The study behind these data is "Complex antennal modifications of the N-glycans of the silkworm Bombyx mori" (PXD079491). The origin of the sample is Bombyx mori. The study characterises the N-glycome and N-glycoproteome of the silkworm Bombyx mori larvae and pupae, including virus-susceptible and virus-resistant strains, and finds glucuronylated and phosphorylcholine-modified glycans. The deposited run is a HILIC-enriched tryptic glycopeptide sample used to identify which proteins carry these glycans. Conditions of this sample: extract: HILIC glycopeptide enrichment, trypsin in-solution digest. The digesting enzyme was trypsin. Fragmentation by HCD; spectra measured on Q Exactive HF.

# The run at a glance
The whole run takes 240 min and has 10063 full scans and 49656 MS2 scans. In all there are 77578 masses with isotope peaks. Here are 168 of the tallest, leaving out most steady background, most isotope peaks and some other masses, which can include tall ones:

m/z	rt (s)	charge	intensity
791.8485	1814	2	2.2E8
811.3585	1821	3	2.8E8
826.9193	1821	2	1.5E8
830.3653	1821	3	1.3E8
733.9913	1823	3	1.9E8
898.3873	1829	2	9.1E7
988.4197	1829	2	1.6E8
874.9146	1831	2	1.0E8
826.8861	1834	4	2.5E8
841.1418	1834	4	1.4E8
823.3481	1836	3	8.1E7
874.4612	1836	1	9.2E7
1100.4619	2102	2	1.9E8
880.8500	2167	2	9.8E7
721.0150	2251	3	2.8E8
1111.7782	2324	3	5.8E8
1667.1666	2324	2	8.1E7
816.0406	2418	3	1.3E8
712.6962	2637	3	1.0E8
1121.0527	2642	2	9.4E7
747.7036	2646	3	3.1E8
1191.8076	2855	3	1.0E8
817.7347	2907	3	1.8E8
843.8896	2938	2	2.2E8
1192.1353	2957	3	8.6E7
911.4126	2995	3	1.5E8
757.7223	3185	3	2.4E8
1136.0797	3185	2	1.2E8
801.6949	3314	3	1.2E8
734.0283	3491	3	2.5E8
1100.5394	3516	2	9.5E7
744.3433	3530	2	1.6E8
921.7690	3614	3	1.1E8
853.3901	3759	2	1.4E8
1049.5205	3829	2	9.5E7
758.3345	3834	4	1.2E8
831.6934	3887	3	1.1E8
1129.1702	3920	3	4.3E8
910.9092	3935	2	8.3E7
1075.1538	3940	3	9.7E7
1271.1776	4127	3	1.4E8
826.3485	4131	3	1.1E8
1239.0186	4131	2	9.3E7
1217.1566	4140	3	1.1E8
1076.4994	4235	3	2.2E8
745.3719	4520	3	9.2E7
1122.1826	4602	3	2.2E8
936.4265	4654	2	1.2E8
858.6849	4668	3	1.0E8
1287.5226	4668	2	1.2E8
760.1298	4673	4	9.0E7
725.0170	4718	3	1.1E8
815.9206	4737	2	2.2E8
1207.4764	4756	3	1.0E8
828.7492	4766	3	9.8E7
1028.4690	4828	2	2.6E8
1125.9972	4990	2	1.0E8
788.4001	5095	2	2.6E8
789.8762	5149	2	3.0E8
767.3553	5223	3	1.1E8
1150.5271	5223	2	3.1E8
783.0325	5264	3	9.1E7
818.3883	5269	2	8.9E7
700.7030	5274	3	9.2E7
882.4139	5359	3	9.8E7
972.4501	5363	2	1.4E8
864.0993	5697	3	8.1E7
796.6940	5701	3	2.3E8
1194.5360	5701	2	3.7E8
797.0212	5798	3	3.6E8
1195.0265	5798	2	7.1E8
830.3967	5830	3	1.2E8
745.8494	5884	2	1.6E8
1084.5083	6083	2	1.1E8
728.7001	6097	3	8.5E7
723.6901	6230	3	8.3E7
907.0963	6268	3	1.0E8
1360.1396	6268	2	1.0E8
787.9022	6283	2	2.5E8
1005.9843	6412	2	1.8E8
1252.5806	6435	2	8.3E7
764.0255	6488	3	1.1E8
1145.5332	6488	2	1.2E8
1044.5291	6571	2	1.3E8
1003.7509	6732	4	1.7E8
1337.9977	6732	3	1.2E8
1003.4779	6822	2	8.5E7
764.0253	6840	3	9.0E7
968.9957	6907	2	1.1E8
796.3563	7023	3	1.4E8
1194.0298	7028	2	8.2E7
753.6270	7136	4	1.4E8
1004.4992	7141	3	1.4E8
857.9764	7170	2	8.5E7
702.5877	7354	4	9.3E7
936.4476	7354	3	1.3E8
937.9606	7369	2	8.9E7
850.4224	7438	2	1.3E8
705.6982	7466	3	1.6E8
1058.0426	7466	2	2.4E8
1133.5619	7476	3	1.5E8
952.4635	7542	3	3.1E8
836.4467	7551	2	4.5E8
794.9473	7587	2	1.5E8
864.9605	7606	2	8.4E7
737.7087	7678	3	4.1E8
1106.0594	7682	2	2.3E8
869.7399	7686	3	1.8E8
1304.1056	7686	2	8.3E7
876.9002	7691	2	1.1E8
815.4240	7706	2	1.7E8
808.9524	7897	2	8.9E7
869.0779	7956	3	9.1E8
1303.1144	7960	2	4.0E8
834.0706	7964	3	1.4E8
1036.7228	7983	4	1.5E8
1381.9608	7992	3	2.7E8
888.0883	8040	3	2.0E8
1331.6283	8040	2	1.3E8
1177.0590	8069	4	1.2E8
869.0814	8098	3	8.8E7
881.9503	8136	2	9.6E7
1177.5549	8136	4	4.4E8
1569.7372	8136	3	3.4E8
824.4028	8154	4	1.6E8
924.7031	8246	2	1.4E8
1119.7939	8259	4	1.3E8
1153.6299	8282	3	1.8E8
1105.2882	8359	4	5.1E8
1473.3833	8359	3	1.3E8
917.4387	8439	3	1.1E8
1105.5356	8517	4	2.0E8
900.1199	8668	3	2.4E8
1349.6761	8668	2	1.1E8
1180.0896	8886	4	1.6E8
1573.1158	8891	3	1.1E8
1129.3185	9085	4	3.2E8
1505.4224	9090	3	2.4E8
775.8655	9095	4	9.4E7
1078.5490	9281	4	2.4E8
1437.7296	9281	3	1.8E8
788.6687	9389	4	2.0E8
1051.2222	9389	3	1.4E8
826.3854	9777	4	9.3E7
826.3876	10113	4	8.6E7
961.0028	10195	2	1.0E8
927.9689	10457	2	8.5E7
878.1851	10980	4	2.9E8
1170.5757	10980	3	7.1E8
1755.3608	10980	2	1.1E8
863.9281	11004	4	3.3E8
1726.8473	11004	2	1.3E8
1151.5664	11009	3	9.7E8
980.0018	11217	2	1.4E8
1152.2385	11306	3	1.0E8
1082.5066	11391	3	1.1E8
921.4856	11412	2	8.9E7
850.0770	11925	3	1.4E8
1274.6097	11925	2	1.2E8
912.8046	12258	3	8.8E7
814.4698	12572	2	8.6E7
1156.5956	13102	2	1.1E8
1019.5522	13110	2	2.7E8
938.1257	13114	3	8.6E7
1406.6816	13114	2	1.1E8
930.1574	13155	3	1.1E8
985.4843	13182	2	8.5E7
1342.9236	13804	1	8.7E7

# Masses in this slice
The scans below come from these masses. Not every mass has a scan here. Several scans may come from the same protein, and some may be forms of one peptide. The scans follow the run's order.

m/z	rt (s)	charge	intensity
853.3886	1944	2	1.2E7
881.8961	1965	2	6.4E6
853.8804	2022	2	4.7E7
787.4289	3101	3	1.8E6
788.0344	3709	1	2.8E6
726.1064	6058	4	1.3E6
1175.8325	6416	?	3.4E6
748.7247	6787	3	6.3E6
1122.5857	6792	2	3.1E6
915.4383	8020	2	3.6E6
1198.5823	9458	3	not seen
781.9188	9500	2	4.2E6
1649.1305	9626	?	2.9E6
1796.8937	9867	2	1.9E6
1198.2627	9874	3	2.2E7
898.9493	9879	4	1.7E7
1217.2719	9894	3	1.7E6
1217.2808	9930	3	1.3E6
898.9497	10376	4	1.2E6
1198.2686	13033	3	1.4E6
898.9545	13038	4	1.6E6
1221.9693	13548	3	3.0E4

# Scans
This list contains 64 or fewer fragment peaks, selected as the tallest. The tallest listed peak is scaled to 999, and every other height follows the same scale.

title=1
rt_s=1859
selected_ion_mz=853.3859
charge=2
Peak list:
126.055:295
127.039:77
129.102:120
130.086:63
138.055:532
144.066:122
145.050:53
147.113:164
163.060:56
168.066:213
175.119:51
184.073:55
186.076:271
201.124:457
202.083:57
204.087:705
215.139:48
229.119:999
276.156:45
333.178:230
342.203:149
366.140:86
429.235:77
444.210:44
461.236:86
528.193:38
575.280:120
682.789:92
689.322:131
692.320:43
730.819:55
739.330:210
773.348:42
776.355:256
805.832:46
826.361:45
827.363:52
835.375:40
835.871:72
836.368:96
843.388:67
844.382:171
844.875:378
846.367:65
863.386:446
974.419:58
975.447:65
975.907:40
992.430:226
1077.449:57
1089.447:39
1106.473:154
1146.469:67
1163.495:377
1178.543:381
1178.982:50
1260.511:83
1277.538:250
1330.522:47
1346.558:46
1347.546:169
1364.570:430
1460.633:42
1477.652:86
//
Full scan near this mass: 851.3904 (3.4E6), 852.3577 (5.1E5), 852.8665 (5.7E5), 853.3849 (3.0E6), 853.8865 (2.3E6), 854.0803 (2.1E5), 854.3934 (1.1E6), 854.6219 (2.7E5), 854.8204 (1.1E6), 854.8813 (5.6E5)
Peptide matches:
1. VEISNGNESSNNQGEK [high]
Protein: RRM domain-containing protein (101746268, A0A8R2AXT0)
Fragment ions: 147.113 y1+ | 276.156 y2+ | 333.178 y3+ | 461.236 y4+ | 575.280 y5+ | 689.322 y6+ | 776.355 y7+ | 863.386 y8+ | 992.430 y9+ | 1106.473 y10+ | 1163.495 y11+ | 1277.538 y12+ | 1364.570 y13+ | 682.789 y13++ | 1477.652 y14+ | 739.330 y14++ | 229.119 b2+ | 342.203 b3+ | 429.235 b4+ | 843.388 b8+ | 129.102 y1-H2O+ | 130.086 y1-NH3+ | 444.210 y4-NH3+ | 846.367 y8-NH3+ | 974.419 y9-H2O+ | 1089.447 y10-NH3+ | 1146.469 y11-NH3+ | 1260.511 y12-NH3+ | 1346.558 y13-H2O+ | 1347.546 y13-NH3+ | 1460.633 y14-NH3+ | 730.819 y14-NH3++ | 826.361 b8-NH3+ | 201.124 a2+ | 844.382 precursor-H2O++ | 844.875 precursor-NH3++ | 184.073 int. SN-H2O | 202.083 int. SN

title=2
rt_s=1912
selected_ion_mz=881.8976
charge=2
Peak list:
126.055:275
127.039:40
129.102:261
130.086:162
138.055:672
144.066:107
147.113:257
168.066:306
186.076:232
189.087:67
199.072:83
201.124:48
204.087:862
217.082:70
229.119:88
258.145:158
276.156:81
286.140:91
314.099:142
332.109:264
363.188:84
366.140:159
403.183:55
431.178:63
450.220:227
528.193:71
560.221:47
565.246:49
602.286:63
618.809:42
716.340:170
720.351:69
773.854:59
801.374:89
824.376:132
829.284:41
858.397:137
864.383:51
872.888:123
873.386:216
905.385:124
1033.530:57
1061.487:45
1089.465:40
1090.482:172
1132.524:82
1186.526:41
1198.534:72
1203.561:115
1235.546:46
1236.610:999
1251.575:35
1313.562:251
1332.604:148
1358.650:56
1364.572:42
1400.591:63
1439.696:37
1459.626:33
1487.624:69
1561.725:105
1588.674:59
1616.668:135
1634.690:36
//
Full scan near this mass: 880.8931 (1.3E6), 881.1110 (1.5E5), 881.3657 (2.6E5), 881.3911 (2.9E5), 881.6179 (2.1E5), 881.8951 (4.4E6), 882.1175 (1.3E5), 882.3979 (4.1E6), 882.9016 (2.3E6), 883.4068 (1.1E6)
Peptide matches:
1. (cam)-VEISNGNESSNNQGEK [low]
Protein: RRM domain-containing protein (101746268, A0A8R2AXT0), if the peptide is right
Fragment ions: 147.113 y1+ | 276.156 y2+ | 1364.572 y13+ | 286.140 b2+ | 1487.624 b14+ | 1616.668 b15+ | 130.086 y1-NH3+ | 1459.626 y14-H2O+ | 1588.674 y15-H2O+ | 129.102 a1+ | 258.145 a2+ | 872.888 precursor-H2O++ | 873.386 precursor-NH3++

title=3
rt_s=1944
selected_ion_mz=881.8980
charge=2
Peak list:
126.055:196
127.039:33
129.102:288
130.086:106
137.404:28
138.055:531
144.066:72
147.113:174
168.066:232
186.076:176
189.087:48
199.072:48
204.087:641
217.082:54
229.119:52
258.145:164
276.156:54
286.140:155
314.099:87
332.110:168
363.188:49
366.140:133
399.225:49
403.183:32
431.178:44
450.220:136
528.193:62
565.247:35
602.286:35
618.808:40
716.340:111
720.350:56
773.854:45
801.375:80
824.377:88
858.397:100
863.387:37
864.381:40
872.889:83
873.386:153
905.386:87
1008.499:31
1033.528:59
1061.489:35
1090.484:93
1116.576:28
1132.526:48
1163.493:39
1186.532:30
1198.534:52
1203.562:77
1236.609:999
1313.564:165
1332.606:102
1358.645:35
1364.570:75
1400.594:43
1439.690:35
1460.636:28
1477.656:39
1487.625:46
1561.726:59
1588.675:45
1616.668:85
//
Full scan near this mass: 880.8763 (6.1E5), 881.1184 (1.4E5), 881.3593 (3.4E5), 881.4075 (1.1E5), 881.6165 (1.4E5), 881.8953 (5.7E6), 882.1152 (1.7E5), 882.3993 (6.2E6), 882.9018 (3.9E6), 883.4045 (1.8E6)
Peptide matches:
1. (cam)-VEISNGNESSNNQGEK [low]
Protein: RRM domain-containing protein (101746268, A0A8R2AXT0), if the peptide is right
Fragment ions: 147.113 y1+ | 276.156 y2+ | 863.387 y8+ | 1163.493 y11+ | 1364.570 y13+ | 1477.656 y14+ | 286.140 b2+ | 399.225 b3+ | 1487.625 b14+ | 1616.668 b15+ | 130.086 y1-NH3+ | 1460.636 y14-NH3+ | 1588.675 y15-H2O+ | 129.102 a1+ | 258.145 a2+ | 872.889 precursor-H2O++ | 873.386 precursor-NH3++

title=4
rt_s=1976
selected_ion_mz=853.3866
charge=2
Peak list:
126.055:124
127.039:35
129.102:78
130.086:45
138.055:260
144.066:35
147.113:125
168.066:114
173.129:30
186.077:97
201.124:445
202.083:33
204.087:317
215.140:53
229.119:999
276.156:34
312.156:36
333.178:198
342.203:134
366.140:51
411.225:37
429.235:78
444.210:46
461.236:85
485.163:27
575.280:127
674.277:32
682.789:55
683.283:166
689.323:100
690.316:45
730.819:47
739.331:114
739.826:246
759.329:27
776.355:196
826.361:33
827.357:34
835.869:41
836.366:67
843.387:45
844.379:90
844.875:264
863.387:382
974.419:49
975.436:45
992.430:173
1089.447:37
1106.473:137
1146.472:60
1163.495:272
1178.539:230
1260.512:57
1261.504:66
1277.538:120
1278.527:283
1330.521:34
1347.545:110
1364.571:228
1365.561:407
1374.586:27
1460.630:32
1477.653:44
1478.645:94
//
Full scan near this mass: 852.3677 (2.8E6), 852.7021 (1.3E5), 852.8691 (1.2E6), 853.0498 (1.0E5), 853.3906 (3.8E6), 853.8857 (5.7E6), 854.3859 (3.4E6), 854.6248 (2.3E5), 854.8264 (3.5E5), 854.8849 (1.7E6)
Same precursor as scan 1, but 2 min later. Shared peaks include that scan's y9+, y10+, y11+, y12+, y13+, y13++, y14+ and y14++.
Peptide matches:
1. VEISNGNESSNNQGEK [high]
Protein: RRM domain-containing protein (101746268, A0A8R2AXT0)
Fragment ions: 147.113 y1+ | 276.156 y2+ | 333.178 y3+ | 461.236 y4+ | 575.280 y5+ | 689.323 y6+ | 776.355 y7+ | 863.387 y8+ | 992.430 y9+ | 1106.473 y10+ | 1163.495 y11+ | 1277.538 y12+ | 1364.571 y13+ | 682.789 y13++ | 1477.653 y14+ | 739.331 y14++ | 229.119 b2+ | 342.203 b3+ | 429.235 b4+ | 843.387 b8+ | 129.102 y1-H2O+ | 130.086 y1-NH3+ | 444.210 y4-NH3+ | 759.329 y7-NH3+ | 974.419 y9-H2O+ | 1089.447 y10-NH3+ | 1146.472 y11-NH3+ | 1260.512 y12-NH3+ | 1347.545 y13-NH3+ | 674.277 y13-NH3++ | 1460.630 y14-NH3+ | 730.819 y14-NH3++ | 411.225 b4-H2O+ | 826.361 b8-NH3+ | 201.124 a2+ | 844.379 precursor-H2O++ | 844.875 precursor-NH3++ | 202.083 int. SN | 827.357 b8-NH3+ iso1

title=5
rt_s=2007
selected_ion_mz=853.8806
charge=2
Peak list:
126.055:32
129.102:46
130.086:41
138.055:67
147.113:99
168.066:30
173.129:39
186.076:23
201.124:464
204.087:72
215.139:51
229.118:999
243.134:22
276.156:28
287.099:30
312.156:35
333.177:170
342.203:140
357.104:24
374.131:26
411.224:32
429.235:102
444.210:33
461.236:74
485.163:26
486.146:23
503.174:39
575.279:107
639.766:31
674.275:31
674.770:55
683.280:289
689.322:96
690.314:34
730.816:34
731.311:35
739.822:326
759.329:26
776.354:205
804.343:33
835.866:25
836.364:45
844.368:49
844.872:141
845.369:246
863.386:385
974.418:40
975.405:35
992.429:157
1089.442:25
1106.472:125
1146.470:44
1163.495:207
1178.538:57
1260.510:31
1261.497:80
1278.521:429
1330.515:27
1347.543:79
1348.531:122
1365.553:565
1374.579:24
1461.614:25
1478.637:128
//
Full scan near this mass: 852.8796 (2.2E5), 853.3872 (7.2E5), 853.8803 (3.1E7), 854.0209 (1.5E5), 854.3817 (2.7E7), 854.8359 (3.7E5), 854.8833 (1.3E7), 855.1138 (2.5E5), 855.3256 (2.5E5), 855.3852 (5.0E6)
Compared with scan 4, the neutral mass is about 0.99 Da heavier. Recurring here: scan 4's y4+, y5+, y6+, y7+, y8+, y9+, y10+ and y11+. Moved by the same mass, divided by the ion's charge: that scan's b8+ to 844.368, y12+ to 1278.521, y13+ to 1365.553, y13++ to 683.280, y14+ to 1478.637.
Peptide matches:
1. VEISN(deam)GNESSNNQGEK [high]
Protein: RRM domain-containing protein (101746268, A0A8R2AXT0)
Fragment ions: 147.113 y1+ | 276.156 y2+ | 333.177 y3+ | 461.236 y4+ | 575.279 y5+ | 689.322 y6+ | 776.354 y7+ | 863.386 y8+ | 992.429 y9+ | 1106.472 y10+ | 1163.495 y11+ | 1278.521 y12+ | 639.766 y12++ | 1365.553 y13+ | 683.280 y13++ | 1478.637 y14+ | 739.822 y14++ | 804.343 y15++ | 229.118 b2+ | 342.203 b3+ | 429.235 b4+ | 844.368 b8+ | 1374.579 b13+ | 129.102 y1-H2O+ | 130.086 y1-NH3+ | 444.210 y4-NH3+ | 759.329 y7-NH3+ | 974.418 y9-H2O+ | 975.405 y9-NH3+ | 1089.442 y10-NH3+ | 1146.470 y11-NH3+ | 1260.510 y12-H2O+ | 1261.497 y12-NH3+ | 1347.543 y13-H2O+ | 1348.531 y13-NH3+ | 674.275 y13-H2O++ | 674.770 y13-NH3++ | 1461.614 y14-NH3+ | 730.816 y14-H2O++ | 731.311 y14-NH3++ | 411.224 b4-H2O+ | 201.124 a2+ | 844.872 precursor-H2O++ | 845.369 precursor-NH3++ | 215.139 int. EI-CO | 243.134 int. EI | 287.099 int. N(deam)GN | 374.131 int. SN(deam)GN

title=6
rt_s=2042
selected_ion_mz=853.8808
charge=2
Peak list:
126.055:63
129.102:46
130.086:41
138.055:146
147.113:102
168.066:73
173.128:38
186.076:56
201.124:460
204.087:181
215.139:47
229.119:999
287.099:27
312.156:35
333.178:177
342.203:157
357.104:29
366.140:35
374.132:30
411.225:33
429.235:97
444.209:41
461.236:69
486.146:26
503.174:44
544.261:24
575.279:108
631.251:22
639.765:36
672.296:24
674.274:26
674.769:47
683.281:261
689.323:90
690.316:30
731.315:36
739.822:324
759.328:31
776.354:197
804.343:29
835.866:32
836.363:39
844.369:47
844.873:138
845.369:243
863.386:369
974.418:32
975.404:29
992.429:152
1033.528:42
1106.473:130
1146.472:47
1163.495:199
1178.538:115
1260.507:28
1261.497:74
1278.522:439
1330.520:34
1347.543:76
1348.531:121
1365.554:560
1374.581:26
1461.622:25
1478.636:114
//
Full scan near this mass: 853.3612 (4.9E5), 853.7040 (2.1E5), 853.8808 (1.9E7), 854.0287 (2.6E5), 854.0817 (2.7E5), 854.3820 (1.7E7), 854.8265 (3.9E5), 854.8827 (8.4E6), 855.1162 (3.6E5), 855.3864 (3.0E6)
The same precursor as scan 5. Recurring here: that scan's y11+, y12+, y12++, y13+, y13++, y14+, y14++ and y15++.
Peptide matches:
1. VEISN(deam)GNESSNNQGEK [high]
Protein: RRM domain-containing protein (101746268, A0A8R2AXT0)
Fragment ions: 147.113 y1+ | 333.178 y3+ | 461.236 y4+ | 575.279 y5+ | 689.323 y6+ | 776.354 y7+ | 863.386 y8+ | 992.429 y9+ | 1106.473 y10+ | 1163.495 y11+ | 1278.522 y12+ | 639.765 y12++ | 1365.554 y13+ | 683.281 y13++ | 1478.636 y14+ | 739.822 y14++ | 804.343 y15++ | 229.119 b2+ | 342.203 b3+ | 429.235 b4+ | 544.261 b5+ | 844.369 b8+ | 1374.581 b13+ | 129.102 y1-H2O+ | 130.086 y1-NH3+ | 444.209 y4-NH3+ | 672.296 y6-NH3+ | 759.328 y7-NH3+ | 974.418 y9-H2O+ | 975.404 y9-NH3+ | 1146.472 y11-NH3+ | 1260.507 y12-H2O+ | 1261.497 y12-NH3+ | 631.251 y12-NH3++ | 1347.543 y13-H2O+ | 1348.531 y13-NH3+ | 674.274 y13-H2O++ | 674.769 y13-NH3++ | 1461.622 y14-NH3+ | 731.315 y14-NH3++ | 411.225 b4-H2O+ | 201.124 a2+ | 844.873 precursor-H2O++ | 845.369 precursor-NH3++ | 287.099 int. N(deam)GN | 374.132 int. SN(deam)GN

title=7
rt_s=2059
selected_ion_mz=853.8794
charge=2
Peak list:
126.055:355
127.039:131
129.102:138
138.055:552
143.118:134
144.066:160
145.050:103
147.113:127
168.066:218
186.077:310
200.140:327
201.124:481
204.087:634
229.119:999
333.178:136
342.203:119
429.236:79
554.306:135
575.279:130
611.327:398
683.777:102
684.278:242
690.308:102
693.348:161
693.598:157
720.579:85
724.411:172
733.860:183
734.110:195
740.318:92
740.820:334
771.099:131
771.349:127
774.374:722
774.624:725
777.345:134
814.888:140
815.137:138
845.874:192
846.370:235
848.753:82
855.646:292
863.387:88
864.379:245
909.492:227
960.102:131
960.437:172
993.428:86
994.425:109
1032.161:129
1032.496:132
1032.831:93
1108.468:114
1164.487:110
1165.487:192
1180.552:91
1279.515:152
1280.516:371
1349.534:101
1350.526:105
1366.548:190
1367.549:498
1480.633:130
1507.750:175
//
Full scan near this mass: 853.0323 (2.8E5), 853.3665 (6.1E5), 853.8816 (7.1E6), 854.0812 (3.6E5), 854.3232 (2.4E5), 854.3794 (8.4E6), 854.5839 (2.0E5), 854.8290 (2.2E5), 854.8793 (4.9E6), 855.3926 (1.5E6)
The same precursor as scan 5. A modification may sit on another residue here, which would move the fragments between the two sites. Shared peaks include scan 5's b2+, b3+, b4+, y1+, y3+ and y5+.
Peptide matches:
1. VEISNGNESSN(deam)NQGEK [fairly high]
Protein: RRM domain-containing protein (101746268, A0A8R2AXT0)
Fragment ions: 147.113 y1+ | 333.178 y3+ | 575.279 y5+ | 690.308 y6+ | 777.345 y7+ | 864.379 y8+ | 1164.487 y11+ | 229.119 b2+ | 342.203 b3+ | 429.236 b4+ | 129.102 y1-H2O+ | 846.370 y8-H2O+ | 201.124 a2+

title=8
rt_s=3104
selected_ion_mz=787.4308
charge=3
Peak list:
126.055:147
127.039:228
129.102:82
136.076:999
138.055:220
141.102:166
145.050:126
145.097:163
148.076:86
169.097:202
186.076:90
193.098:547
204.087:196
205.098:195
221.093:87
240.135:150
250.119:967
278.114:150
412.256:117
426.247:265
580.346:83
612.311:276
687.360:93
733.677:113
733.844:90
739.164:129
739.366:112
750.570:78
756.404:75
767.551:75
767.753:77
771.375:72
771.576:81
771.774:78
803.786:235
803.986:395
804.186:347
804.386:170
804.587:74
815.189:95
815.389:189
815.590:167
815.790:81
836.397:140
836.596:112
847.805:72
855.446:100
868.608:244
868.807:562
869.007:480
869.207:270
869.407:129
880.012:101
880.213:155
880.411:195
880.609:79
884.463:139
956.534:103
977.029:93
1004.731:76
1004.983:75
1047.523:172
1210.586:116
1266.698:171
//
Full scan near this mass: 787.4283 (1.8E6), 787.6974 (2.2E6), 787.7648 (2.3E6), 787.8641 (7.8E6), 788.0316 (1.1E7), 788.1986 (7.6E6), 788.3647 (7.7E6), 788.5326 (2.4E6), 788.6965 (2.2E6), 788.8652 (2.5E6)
Peptide matches:
1. APAPAPAAAPAHAPAAAPAHAPAPPAK [fairly high]
Protein: E2 ubiquitin-conjugating enzyme (A0A8R2HQE9)
Fragment ions: 412.256 y4+ | 580.346 y6+ | 956.534 y10+ | 1266.698 y14+ | 977.029 y22++ | 169.097 b2+ | 240.135 b3+ | 855.446 b20++ | 129.102 y1-H2O+ | 884.463 y20-NH3++ | 141.102 a2+

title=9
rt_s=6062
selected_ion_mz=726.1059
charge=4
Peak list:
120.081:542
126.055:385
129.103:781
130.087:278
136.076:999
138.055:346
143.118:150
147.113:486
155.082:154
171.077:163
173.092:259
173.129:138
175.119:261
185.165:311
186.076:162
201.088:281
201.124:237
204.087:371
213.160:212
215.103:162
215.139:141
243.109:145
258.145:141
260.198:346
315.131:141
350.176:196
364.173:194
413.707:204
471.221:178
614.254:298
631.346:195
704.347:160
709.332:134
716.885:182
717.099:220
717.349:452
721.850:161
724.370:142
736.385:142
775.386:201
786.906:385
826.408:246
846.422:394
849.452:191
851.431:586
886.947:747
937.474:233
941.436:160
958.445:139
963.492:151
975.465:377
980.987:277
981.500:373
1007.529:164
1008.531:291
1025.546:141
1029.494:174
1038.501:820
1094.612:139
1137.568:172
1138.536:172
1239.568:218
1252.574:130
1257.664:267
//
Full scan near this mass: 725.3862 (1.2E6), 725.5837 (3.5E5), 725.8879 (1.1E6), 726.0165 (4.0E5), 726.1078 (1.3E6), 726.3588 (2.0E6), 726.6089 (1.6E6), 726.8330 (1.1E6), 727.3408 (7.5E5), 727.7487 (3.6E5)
Peptide matches:
1. SSHSTNLVDSTAETDVYITRPHDDIK [high]
Protein: GCS light chain (A0A8R1WJP3)
Fragment ions: 147.113 y1+ | 260.198 y2+ | 724.370 y6+ | 1257.664 y10+ | 736.385 y12++ | 786.906 y13++ | 851.431 y14++ | 886.947 y15++ | 937.474 y16++ | 980.987 y17++ | 1038.501 y18++ | 704.347 y25++++ | 614.254 b6+ | 364.173 b7++ | 826.408 b8+ | 413.707 b8++ | 941.436 b9+ | 471.221 b9++ | 129.103 y1-H2O+ | 130.087 y1-NH3+ | 1029.494 y18-H2O++ | 709.332 b7-H2O+ | 721.850 precursor-NH3++++ | 155.082 int. TA-H2O | 173.092 int. TA | 185.165 int. LV-CO | 201.088 int. AE | 213.160 int. LV | 215.103 int. VD | 215.139 int. IT | 136.076 imm Y

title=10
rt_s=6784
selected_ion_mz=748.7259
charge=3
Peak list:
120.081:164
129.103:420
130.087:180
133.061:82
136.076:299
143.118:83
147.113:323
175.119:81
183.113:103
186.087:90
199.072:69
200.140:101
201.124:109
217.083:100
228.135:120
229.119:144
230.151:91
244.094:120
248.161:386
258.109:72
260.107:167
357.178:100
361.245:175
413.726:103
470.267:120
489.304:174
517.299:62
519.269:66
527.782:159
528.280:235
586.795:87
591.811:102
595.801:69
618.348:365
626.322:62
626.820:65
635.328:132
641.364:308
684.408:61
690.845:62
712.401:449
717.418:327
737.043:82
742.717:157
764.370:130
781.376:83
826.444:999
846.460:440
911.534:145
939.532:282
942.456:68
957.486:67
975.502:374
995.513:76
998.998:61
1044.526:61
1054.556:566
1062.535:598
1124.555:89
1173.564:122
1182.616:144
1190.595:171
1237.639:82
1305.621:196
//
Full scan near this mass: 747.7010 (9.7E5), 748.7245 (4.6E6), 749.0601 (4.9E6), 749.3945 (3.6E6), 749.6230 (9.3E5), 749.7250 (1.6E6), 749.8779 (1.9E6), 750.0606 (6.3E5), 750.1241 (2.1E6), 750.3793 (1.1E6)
Peptide matches:
1. IREELANLDQSEEVEQITK [high]
Protein: Vacuolar protein sorting-associated protein 35 (A0A8R2G9L0)
Fragment ions: 147.113 y1+ | 248.161 y2+ | 361.245 y3+ | 489.304 y4+ | 618.348 y5+ | 717.418 y6+ | 846.460 y7+ | 975.502 y8+ | 1062.535 y9+ | 1190.595 y10+ | 595.801 y10++ | 1305.621 y11+ | 528.280 b4+ | 641.364 b5+ | 712.401 b6+ | 826.444 b7+ | 413.726 b7++ | 939.532 b8+ | 470.267 b8++ | 1054.556 b9+ | 527.782 b9++ | 1182.616 b10+ | 591.811 b10++ | 635.328 b11++ | 764.370 b13++ | 942.456 b16++ | 998.998 b17++ | 129.103 y1-H2O+ | 130.087 y1-NH3+ | 230.151 y2-H2O+ | 957.486 y8-H2O+ | 1044.526 y9-H2O+ | 1173.564 y10-NH3+ | 586.795 y10-H2O++ | 519.269 b9-NH3++ | 626.322 b11-H2O++ | 626.820 b11-NH3++ | 690.845 b12-H2O++ | 684.408 a6+ | 911.534 a8+ | 742.717 precursor-H2O+++ | 186.087 int. AN | 199.072 int. SE-H2O | 200.140 int. NL-CO | 201.124 int. LD-CO | 217.083 int. SE | 228.135 int. NL | 229.119 int. LD | 244.094 int. DQ | 258.109 int. EQ | 357.178 int. LDQ

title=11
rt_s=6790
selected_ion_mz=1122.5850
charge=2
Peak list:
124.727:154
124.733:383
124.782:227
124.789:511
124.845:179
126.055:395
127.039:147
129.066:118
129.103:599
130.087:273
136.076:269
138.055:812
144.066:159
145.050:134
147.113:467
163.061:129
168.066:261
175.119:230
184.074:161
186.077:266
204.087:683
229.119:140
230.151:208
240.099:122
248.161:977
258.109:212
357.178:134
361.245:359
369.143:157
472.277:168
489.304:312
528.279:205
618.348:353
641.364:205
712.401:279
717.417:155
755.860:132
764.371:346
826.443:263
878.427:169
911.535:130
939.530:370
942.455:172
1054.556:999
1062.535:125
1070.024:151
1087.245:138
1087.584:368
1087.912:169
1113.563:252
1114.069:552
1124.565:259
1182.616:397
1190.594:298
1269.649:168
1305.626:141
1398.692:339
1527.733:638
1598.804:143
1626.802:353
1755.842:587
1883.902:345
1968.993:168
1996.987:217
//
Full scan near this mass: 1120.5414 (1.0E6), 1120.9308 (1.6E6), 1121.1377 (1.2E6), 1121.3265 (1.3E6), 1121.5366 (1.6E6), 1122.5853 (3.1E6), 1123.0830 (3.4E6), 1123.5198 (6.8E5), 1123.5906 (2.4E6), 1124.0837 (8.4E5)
Same neutral mass as scan 10, at another charge and at about the same time. Shared peaks include that scan's y2+, y3+, y4+, y5+, y6+, y9+, y10+ and y11+.
Peptide matches:
1. IREELANLDQSEEVEQITK [high]
Protein: Vacuolar protein sorting-associated protein 35 (A0A8R2G9L0)
Fragment ions: 147.113 y1+ | 248.161 y2+ | 361.245 y3+ | 489.304 y4+ | 618.348 y5+ | 717.417 y6+ | 1062.535 y9+ | 1190.594 y10+ | 1305.626 y11+ | 528.279 b4+ | 641.364 b5+ | 712.401 b6+ | 826.443 b7+ | 939.530 b8+ | 1054.556 b9+ | 1182.616 b10+ | 1269.649 b11+ | 1398.692 b12+ | 1527.733 b13+ | 764.371 b13++ | 1626.802 b14+ | 1755.842 b15+ | 878.427 b15++ | 1883.902 b16+ | 942.455 b16++ | 1996.987 b17+ | 129.103 y1-H2O+ | 130.087 y1-NH3+ | 230.151 y2-H2O+ | 472.277 y4-NH3+ | 755.860 b13-NH3++ | 911.535 a8+ | 1598.804 a14+ | 1968.993 a17+ | 1113.563 precursor-H2O++ | 1114.069 precursor-NH3++ | 229.119 int. LD | 240.099 int. EQ-H2O | 258.109 int. EQ | 357.178 int. LDQ

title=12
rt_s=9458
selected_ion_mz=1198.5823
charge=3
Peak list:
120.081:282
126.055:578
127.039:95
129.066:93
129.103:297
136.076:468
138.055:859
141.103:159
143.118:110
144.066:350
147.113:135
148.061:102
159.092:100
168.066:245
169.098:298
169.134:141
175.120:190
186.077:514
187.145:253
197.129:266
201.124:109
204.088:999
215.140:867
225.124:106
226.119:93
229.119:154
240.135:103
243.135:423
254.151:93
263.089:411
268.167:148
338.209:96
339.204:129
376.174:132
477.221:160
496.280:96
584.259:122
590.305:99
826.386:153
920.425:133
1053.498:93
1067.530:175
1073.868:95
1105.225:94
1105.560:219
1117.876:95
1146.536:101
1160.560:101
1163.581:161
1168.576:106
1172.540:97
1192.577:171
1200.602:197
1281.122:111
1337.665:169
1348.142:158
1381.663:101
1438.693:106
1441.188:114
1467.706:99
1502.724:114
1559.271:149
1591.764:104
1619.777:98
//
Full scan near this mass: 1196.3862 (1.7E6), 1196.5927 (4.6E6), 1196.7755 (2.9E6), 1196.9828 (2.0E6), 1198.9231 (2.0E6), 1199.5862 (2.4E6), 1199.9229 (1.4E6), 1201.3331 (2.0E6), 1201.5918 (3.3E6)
Peptide matches:
1. EILGTAQSVGC(cam)TVEGRPPHDLIDDIN(deam)SGALTIDE [fairly high]
Protein: Large ribosomal subunit protein uL11 (RpL12, Q5UAS7)
Fragment ions: 148.061 y1+ | 263.089 y2+ | 376.174 y3+ | 477.221 y4+ | 590.305 y5+ | 920.425 y9+ | 1348.142 y25++ | 1441.188 y27++ | 1619.777 y31++ | 1117.876 y32+++ | 243.135 b2+ | 1502.724 b15+ | 1281.122 b24++ | 1337.665 b25++ | 1438.693 b27++ | 1559.271 b30++ | 225.124 b2-H2O+ | 338.209 b3-H2O+ | 496.280 b5-H2O+ | 215.140 a2+ | 1192.577 precursor-H2O+++

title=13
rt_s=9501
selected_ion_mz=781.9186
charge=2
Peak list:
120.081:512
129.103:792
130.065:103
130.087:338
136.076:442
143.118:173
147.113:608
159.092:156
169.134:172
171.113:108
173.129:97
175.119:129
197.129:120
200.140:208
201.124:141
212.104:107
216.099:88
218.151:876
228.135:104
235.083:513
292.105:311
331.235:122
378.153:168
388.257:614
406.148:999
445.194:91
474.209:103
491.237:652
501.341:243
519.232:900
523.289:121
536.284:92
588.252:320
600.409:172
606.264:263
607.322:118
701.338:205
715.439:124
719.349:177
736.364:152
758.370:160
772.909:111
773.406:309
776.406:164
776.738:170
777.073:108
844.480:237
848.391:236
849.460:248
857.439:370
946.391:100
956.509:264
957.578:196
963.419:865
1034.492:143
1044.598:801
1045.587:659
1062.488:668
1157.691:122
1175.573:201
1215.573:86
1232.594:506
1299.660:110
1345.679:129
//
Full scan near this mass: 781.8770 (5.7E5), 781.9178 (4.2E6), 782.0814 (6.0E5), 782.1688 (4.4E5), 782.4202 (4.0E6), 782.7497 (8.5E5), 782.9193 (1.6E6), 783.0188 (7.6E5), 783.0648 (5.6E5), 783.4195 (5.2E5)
Peptide matches:
1. HN(-nh3)GNISLEDVIGIAK [medium]
Protein: Large ribosomal subunit protein uL11 (RpL12, Q5UAS7), if the peptide is right
Fragment ions: 147.113 y1+ | 218.151 y2+ | 331.235 y3+ | 388.257 y4+ | 501.341 y5+ | 600.409 y6+ | 715.439 y7+ | 844.480 y8+ | 1044.598 y10+ | 1157.691 y11+ | 235.083 b2+ | 292.105 b3+ | 406.148 b4+ | 519.232 b5+ | 606.264 b6+ | 719.349 b7+ | 848.391 b8+ | 963.419 b9+ | 1062.488 b10+ | 1175.573 b11+ | 1232.594 b12+ | 1345.679 b13+ | 129.103 y1-H2O+ | 130.087 y1-NH3+ | 200.140 y2-H2O+ | 201.124 y2-NH3+ | 588.252 b6-H2O+ | 701.338 b7-H2O+ | 946.391 b9-NH3+ | 1215.573 b12-NH3+ | 378.153 a4+ | 491.237 a5+ | 1034.492 a10+ | 772.909 precursor-H2O++ | 773.406 precursor-NH3++ | 143.118 int. IG-CO | 171.113 int. IG | 228.135 int. NI | 445.194 int. SLED

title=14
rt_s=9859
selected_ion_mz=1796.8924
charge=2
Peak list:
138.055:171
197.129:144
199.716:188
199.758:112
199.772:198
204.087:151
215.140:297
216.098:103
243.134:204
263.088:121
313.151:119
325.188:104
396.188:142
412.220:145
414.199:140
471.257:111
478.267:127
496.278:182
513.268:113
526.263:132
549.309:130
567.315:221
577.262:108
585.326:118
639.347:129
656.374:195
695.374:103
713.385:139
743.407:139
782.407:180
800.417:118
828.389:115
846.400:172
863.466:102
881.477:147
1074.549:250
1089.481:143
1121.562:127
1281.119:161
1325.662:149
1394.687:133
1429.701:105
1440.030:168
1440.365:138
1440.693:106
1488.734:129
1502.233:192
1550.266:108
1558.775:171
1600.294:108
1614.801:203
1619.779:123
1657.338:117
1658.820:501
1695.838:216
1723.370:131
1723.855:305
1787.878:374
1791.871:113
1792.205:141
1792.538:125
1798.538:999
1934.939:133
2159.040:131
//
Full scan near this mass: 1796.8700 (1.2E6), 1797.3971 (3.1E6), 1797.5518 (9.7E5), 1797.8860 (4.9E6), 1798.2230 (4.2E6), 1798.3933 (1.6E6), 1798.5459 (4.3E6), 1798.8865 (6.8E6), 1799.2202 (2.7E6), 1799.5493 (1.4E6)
Compared with scan 12, this peptide measures about 0.95 Da lighter. Recurring here: that scan's b2+, b24++ and y2+. Shifted by that mass, divided by the ion's charge: scan 12's b30++ to 1558.775, y27++ to 1440.693.
Peptide matches:
1. EILGTAQSVGC(cam)TVEGRPPHDLIDDINSGALTIDE [fairly high]
Protein: Large ribosomal subunit protein uL11 (RpL12, Q5UAS7)
Fragment ions: 263.088 y2+ | 1488.734 y14+ | 1934.939 y18+ | 1440.693 y27++ | 243.134 b2+ | 585.326 b6+ | 713.385 b7+ | 800.417 b8+ | 1658.820 b16+ | 1281.119 b24++ | 1394.687 b26++ | 1502.233 b29++ | 1558.775 b30++ | 1723.855 y33-NH3++ | 496.278 b5-H2O+ | 567.315 b6-H2O+ | 695.374 b7-H2O+ | 782.407 b8-H2O+ | 881.477 b9-H2O+ | 1429.701 b27-NH3++ | 1550.266 b30-NH3++ | 1600.294 b31-H2O++ | 1657.338 b32-NH3++ | 215.140 a2+ | 1787.878 precursor-H2O++ | 216.098 int. QS

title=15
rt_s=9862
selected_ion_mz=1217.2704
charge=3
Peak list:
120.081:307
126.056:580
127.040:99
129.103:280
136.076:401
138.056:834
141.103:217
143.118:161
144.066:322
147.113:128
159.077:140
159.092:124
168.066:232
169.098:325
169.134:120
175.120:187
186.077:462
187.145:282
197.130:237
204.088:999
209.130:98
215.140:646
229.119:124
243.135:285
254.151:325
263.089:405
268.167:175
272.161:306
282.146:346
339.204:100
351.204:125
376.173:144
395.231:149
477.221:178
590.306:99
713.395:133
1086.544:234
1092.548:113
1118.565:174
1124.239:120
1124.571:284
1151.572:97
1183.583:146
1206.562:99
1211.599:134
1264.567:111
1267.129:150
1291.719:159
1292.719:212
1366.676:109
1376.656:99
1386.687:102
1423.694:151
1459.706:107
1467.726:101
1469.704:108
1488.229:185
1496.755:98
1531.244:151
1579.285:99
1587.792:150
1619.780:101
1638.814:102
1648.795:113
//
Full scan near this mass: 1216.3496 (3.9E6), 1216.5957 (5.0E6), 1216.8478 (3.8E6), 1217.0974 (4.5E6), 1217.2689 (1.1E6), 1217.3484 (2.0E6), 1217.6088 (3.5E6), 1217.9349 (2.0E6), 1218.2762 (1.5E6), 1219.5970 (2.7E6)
Peptide matches: none found

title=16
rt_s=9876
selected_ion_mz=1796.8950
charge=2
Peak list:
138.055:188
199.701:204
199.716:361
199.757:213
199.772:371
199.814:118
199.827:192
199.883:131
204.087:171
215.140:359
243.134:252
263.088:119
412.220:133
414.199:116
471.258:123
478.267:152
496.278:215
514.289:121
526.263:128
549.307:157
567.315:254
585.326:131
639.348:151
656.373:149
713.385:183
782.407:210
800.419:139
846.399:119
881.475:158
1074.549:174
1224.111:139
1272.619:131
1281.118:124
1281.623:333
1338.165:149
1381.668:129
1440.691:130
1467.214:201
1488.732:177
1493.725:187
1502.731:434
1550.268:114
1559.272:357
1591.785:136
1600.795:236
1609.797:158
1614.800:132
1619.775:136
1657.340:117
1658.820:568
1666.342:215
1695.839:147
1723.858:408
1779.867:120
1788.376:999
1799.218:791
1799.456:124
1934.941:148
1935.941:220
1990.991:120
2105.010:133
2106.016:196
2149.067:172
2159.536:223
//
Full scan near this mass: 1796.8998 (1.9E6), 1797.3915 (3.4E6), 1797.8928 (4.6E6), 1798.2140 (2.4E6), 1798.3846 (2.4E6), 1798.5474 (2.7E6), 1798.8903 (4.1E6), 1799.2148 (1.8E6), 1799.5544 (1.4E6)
Same precursor as scan 14 and at about the same time. Recurring here: scan 14's b6+, b7+, b8+, b16+, b24++, y2+, y18+ and y27++.
Peptide matches:
1. EILGTAQSVGC(cam)TVEGRPPHDLIDDINSGALTIDE [fairly high]
Protein: Large ribosomal subunit protein uL11 (RpL12, Q5UAS7)
Fragment ions: 263.088 y2+ | 1934.941 y18+ | 1440.691 y27++ | 243.134 b2+ | 514.289 b5+ | 585.326 b6+ | 713.385 b7+ | 800.419 b8+ | 1502.731 b15+ | 1658.820 b16+ | 2105.010 b20+ | 1281.118 b24++ | 1723.858 y33-NH3++ | 496.278 b5-H2O+ | 567.315 b6-H2O+ | 782.407 b8-H2O+ | 881.475 b9-H2O+ | 1272.619 b24-NH3++ | 1493.725 b29-NH3++ | 1550.268 b30-NH3++ | 1600.795 b31-NH3++ | 1657.340 b32-NH3++ | 215.140 a2+ | 1788.376 precursor-NH3++ | 1281.623 b24++ iso1 | 1935.941 y18+ iso1 | 2106.016 b20+ iso1

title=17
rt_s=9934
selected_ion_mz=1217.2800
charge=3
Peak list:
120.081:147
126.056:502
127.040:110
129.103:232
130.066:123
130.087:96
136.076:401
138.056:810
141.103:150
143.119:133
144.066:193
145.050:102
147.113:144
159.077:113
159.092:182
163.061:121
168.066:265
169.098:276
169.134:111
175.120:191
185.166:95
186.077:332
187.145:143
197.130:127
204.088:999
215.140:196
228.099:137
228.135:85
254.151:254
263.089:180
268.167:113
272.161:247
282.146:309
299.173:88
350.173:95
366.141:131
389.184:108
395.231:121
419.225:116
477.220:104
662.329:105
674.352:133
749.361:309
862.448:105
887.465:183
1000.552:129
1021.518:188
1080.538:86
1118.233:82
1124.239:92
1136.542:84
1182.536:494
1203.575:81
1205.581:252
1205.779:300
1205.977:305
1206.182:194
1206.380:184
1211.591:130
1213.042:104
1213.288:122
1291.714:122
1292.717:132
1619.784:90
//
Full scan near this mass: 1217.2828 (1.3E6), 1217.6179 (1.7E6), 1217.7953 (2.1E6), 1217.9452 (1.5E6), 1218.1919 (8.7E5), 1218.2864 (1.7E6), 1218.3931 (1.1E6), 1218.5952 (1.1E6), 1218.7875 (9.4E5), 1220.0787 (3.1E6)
Peptide matches: unidentified

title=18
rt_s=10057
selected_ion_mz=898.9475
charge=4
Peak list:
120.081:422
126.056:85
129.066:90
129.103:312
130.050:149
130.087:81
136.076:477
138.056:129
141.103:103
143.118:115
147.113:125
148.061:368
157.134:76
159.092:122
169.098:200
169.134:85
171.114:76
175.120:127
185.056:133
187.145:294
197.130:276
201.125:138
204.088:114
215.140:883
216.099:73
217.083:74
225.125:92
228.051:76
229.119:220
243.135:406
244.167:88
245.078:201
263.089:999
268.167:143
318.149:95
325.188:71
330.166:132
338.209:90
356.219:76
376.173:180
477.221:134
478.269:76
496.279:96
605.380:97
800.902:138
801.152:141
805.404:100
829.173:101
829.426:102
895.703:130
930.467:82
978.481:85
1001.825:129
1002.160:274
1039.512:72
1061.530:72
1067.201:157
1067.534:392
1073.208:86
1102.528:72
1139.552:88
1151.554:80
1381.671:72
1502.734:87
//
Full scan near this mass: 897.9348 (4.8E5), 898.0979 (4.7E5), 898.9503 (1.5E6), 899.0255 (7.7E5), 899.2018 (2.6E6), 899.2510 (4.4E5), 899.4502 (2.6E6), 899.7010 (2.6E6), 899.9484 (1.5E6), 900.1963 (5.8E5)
The same neutral mass as scan 16, at another charge, but 3 min later. The peaks in common include that scan's b2+, b15+ and y2+.
Peptide matches:
1. EILGTAQSVGC(cam)TVEGRPPHDLIDDINSGALTIDE [fairly high]
Protein: Large ribosomal subunit protein uL11 (RpL12, Q5UAS7)
Fragment ions: 148.061 y1+ | 263.089 y2+ | 376.173 y3+ | 477.221 y4+ | 805.404 y8+ | 243.135 b2+ | 356.219 b3+ | 1502.734 b15+ | 1001.825 b29+++ | 1039.512 b30+++ | 1073.208 b31+++ | 130.050 y1-H2O+ | 245.078 y2-H2O+ | 225.125 b2-H2O+ | 338.209 b3-H2O+ | 496.279 b5-H2O+ | 215.140 a2+ | 216.099 int. SGA | 330.166 int. TVE | 1002.160 b29+++ iso1

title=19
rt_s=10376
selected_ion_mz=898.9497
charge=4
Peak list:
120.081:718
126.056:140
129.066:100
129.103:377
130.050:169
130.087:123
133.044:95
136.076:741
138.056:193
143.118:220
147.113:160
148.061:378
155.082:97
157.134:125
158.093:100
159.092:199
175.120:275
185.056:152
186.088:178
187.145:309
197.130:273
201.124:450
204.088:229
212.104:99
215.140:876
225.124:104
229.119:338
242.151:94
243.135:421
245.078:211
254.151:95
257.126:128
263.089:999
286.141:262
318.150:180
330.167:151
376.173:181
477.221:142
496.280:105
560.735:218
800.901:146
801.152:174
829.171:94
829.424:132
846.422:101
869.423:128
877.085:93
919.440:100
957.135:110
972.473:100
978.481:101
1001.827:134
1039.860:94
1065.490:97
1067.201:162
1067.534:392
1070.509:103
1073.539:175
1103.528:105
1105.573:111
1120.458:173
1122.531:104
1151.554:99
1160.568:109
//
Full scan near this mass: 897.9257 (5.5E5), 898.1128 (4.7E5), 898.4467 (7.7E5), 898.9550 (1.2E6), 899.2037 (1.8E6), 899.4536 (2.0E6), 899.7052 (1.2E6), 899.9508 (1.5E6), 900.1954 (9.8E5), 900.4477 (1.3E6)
The same precursor as scan 18, but 5 min later. The peaks in common include that scan's b2+, b29+++, y1+, y2+, y3+ and y4+.
Peptide matches:
1. EILGTAQSVGC(cam)TVEGRPPHDLIDDINSGALTIDE [low]
Protein: Large ribosomal subunit protein uL11 (RpL12, Q5UAS7), if the peptide is right
Fragment ions: 148.061 y1+ | 263.089 y2+ | 376.173 y3+ | 477.221 y4+ | 919.440 y9+ | 243.135 b2+ | 1001.827 b29+++ | 130.050 y1-H2O+ | 245.078 y2-H2O+ | 225.124 b2-H2O+ | 496.280 b5-H2O+ | 215.140 a2+ | 242.151 int. GAL | 286.141 int. VEG | 330.167 int. TVE | 133.044 imm C(cam)

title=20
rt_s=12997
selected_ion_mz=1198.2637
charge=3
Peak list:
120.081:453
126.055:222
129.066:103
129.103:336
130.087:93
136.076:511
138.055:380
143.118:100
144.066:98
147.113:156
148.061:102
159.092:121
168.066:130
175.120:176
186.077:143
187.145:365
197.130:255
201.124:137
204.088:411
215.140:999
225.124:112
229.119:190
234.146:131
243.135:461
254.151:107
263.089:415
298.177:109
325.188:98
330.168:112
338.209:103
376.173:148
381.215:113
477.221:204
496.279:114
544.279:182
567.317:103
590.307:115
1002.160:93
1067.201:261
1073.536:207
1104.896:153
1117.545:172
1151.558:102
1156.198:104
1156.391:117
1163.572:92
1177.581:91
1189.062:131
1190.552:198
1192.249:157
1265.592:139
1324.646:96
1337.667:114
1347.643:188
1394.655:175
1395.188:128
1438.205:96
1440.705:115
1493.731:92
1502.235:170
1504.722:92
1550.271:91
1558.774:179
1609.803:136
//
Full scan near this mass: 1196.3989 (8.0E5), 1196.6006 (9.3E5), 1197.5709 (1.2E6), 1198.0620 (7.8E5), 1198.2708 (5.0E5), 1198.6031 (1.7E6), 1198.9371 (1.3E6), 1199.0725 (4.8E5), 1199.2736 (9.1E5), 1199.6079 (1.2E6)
The same neutral mass as scan 14, at another charge, but 52 min later. Shared peaks include that scan's b2+, b29++, b30++, y2+ and y27++.
Peptide matches:
1. EILGTAQSVGC(cam)TVEGRPPHDLIDDINSGALTIDE [fairly high]
Protein: Large ribosomal subunit protein uL11 (RpL12, Q5UAS7)
Fragment ions: 148.061 y1+ | 263.089 y2+ | 376.173 y3+ | 477.221 y4+ | 590.307 y5+ | 1347.643 y25++ | 1440.705 y27++ | 1504.722 y28++ | 1117.545 y32+++ | 243.135 b2+ | 1337.667 b25++ | 1438.205 b27++ | 1502.235 b29++ | 1558.774 b30++ | 225.124 b2-H2O+ | 338.209 b3-H2O+ | 496.279 b5-H2O+ | 567.317 b6-H2O+ | 1493.731 b29-NH3++ | 1550.271 b30-NH3++ | 215.140 a2+ | 1192.249 precursor-H2O+++ | 330.168 int. TVE

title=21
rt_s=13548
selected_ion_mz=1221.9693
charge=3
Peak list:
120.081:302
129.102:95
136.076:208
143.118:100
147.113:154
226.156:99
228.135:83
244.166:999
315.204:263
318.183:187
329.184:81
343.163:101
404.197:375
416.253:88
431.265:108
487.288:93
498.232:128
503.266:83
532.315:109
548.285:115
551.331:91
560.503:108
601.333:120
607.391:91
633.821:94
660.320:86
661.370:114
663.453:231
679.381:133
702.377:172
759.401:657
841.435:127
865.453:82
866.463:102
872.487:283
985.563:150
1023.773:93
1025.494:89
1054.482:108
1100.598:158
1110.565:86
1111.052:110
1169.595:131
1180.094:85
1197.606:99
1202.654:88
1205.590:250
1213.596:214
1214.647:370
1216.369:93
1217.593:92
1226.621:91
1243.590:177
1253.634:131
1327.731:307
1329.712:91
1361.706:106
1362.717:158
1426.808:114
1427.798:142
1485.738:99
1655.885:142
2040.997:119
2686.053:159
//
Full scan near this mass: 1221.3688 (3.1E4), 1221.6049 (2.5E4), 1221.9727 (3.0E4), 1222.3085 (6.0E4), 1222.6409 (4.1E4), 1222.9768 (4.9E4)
Peptide matches:
1. GIFLTFWC(cam)FALQTIYFGTAVLNDIIGTNATAPK [high]
Protein: Androgen-induced gene 1 protein-like (A0A8R1WJ85)
Fragment ions: 147.113 y1+ | 244.166 y2+ | 315.204 y3+ | 416.253 y4+ | 487.288 y5+ | 601.333 y6+ | 702.377 y7+ | 759.401 y8+ | 872.487 y9+ | 985.563 y10+ | 1100.598 y11+ | 1214.647 y12+ | 1327.731 y13+ | 1426.808 y14+ | 1655.885 y17+ | 318.183 b3+ | 431.265 b4+ | 532.315 b5+ | 679.381 b6+ | 865.453 b7+ | 1025.494 b8+ | 1243.590 b10+ | 129.102 y1-H2O+ | 226.156 y2-H2O+ | 1197.606 y12-NH3+ | 1202.654 y23-NH3++ | 661.370 b6-H2O+ | 143.118 a2+ | 228.135 int. LN | 329.184 int. GTAV | 343.163 int. LND | 548.285 int. LTFW | 120.081 imm F | 136.076 imm Y

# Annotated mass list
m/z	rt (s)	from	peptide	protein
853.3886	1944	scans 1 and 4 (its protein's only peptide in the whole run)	VEISNGNESSNNQGEK	RRM domain-containing protein (A0A8R2AXT0) (rests on one peptide)
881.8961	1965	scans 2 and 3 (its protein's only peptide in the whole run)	(cam)-VEISNGNESSNNQGEK (only a guess)	RRM domain-containing protein (A0A8R2AXT0), if the peptide is right (rests on one peptide)
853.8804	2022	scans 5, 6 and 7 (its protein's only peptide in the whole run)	VEISN(deam)GNESSNNQGEK	RRM domain-containing protein (A0A8R2AXT0) (rests on one peptide)
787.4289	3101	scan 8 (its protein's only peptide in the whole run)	APAPAPAAAPAHAPAAAPAHAPAPPAK	E2 ubiquitin-conjugating enzyme (A0A8R2HQE9) (rests on one peptide)
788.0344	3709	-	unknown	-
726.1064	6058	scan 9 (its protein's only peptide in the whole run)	SSHSTNLVDSTAETDVYITRPHDDIK	GCS light chain (A0A8R1WJP3) (rests on one peptide)
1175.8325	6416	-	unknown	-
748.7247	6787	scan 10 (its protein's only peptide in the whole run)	IREELANLDQSEEVEQITK	Vacuolar protein sorting-associated protein 35 (A0A8R2G9L0) (rests on one peptide)
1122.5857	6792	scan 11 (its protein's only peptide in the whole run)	IREELANLDQSEEVEQITK	Vacuolar protein sorting-associated protein 35 (A0A8R2G9L0) (rests on one peptide)
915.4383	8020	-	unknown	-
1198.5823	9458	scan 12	EILGTAQSVGC(cam)TVEGRPPHDLIDDIN(deam)SGALTIDE	RpL12
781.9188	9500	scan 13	HN(-nh3)GNISLEDVIGIAK (uncertain)	RpL12, if the peptide is right
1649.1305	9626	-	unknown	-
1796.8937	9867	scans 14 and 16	EILGTAQSVGC(cam)TVEGRPPHDLIDDINSGALTIDE	RpL12
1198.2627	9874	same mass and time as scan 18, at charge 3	EILGTAQSVGC(cam)TVEGRPPHDLIDDINSGALTIDE	RpL12
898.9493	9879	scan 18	EILGTAQSVGC(cam)TVEGRPPHDLIDDINSGALTIDE	RpL12
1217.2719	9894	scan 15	unknown	-
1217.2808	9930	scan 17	unknown	-
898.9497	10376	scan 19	EILGTAQSVGC(cam)TVEGRPPHDLIDDINSGALTIDE (uncertain)	RpL12, if the peptide is right
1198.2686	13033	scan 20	EILGTAQSVGC(cam)TVEGRPPHDLIDDINSGALTIDE	RpL12
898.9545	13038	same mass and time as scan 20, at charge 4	EILGTAQSVGC(cam)TVEGRPPHDLIDDINSGALTIDE	RpL12
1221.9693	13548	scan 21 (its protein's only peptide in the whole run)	GIFLTFWC(cam)FALQTIYFGTAVLNDIIGTNATAPK	Androgen-induced gene 1 protein-like (A0A8R1WJ85) (rests on one peptide)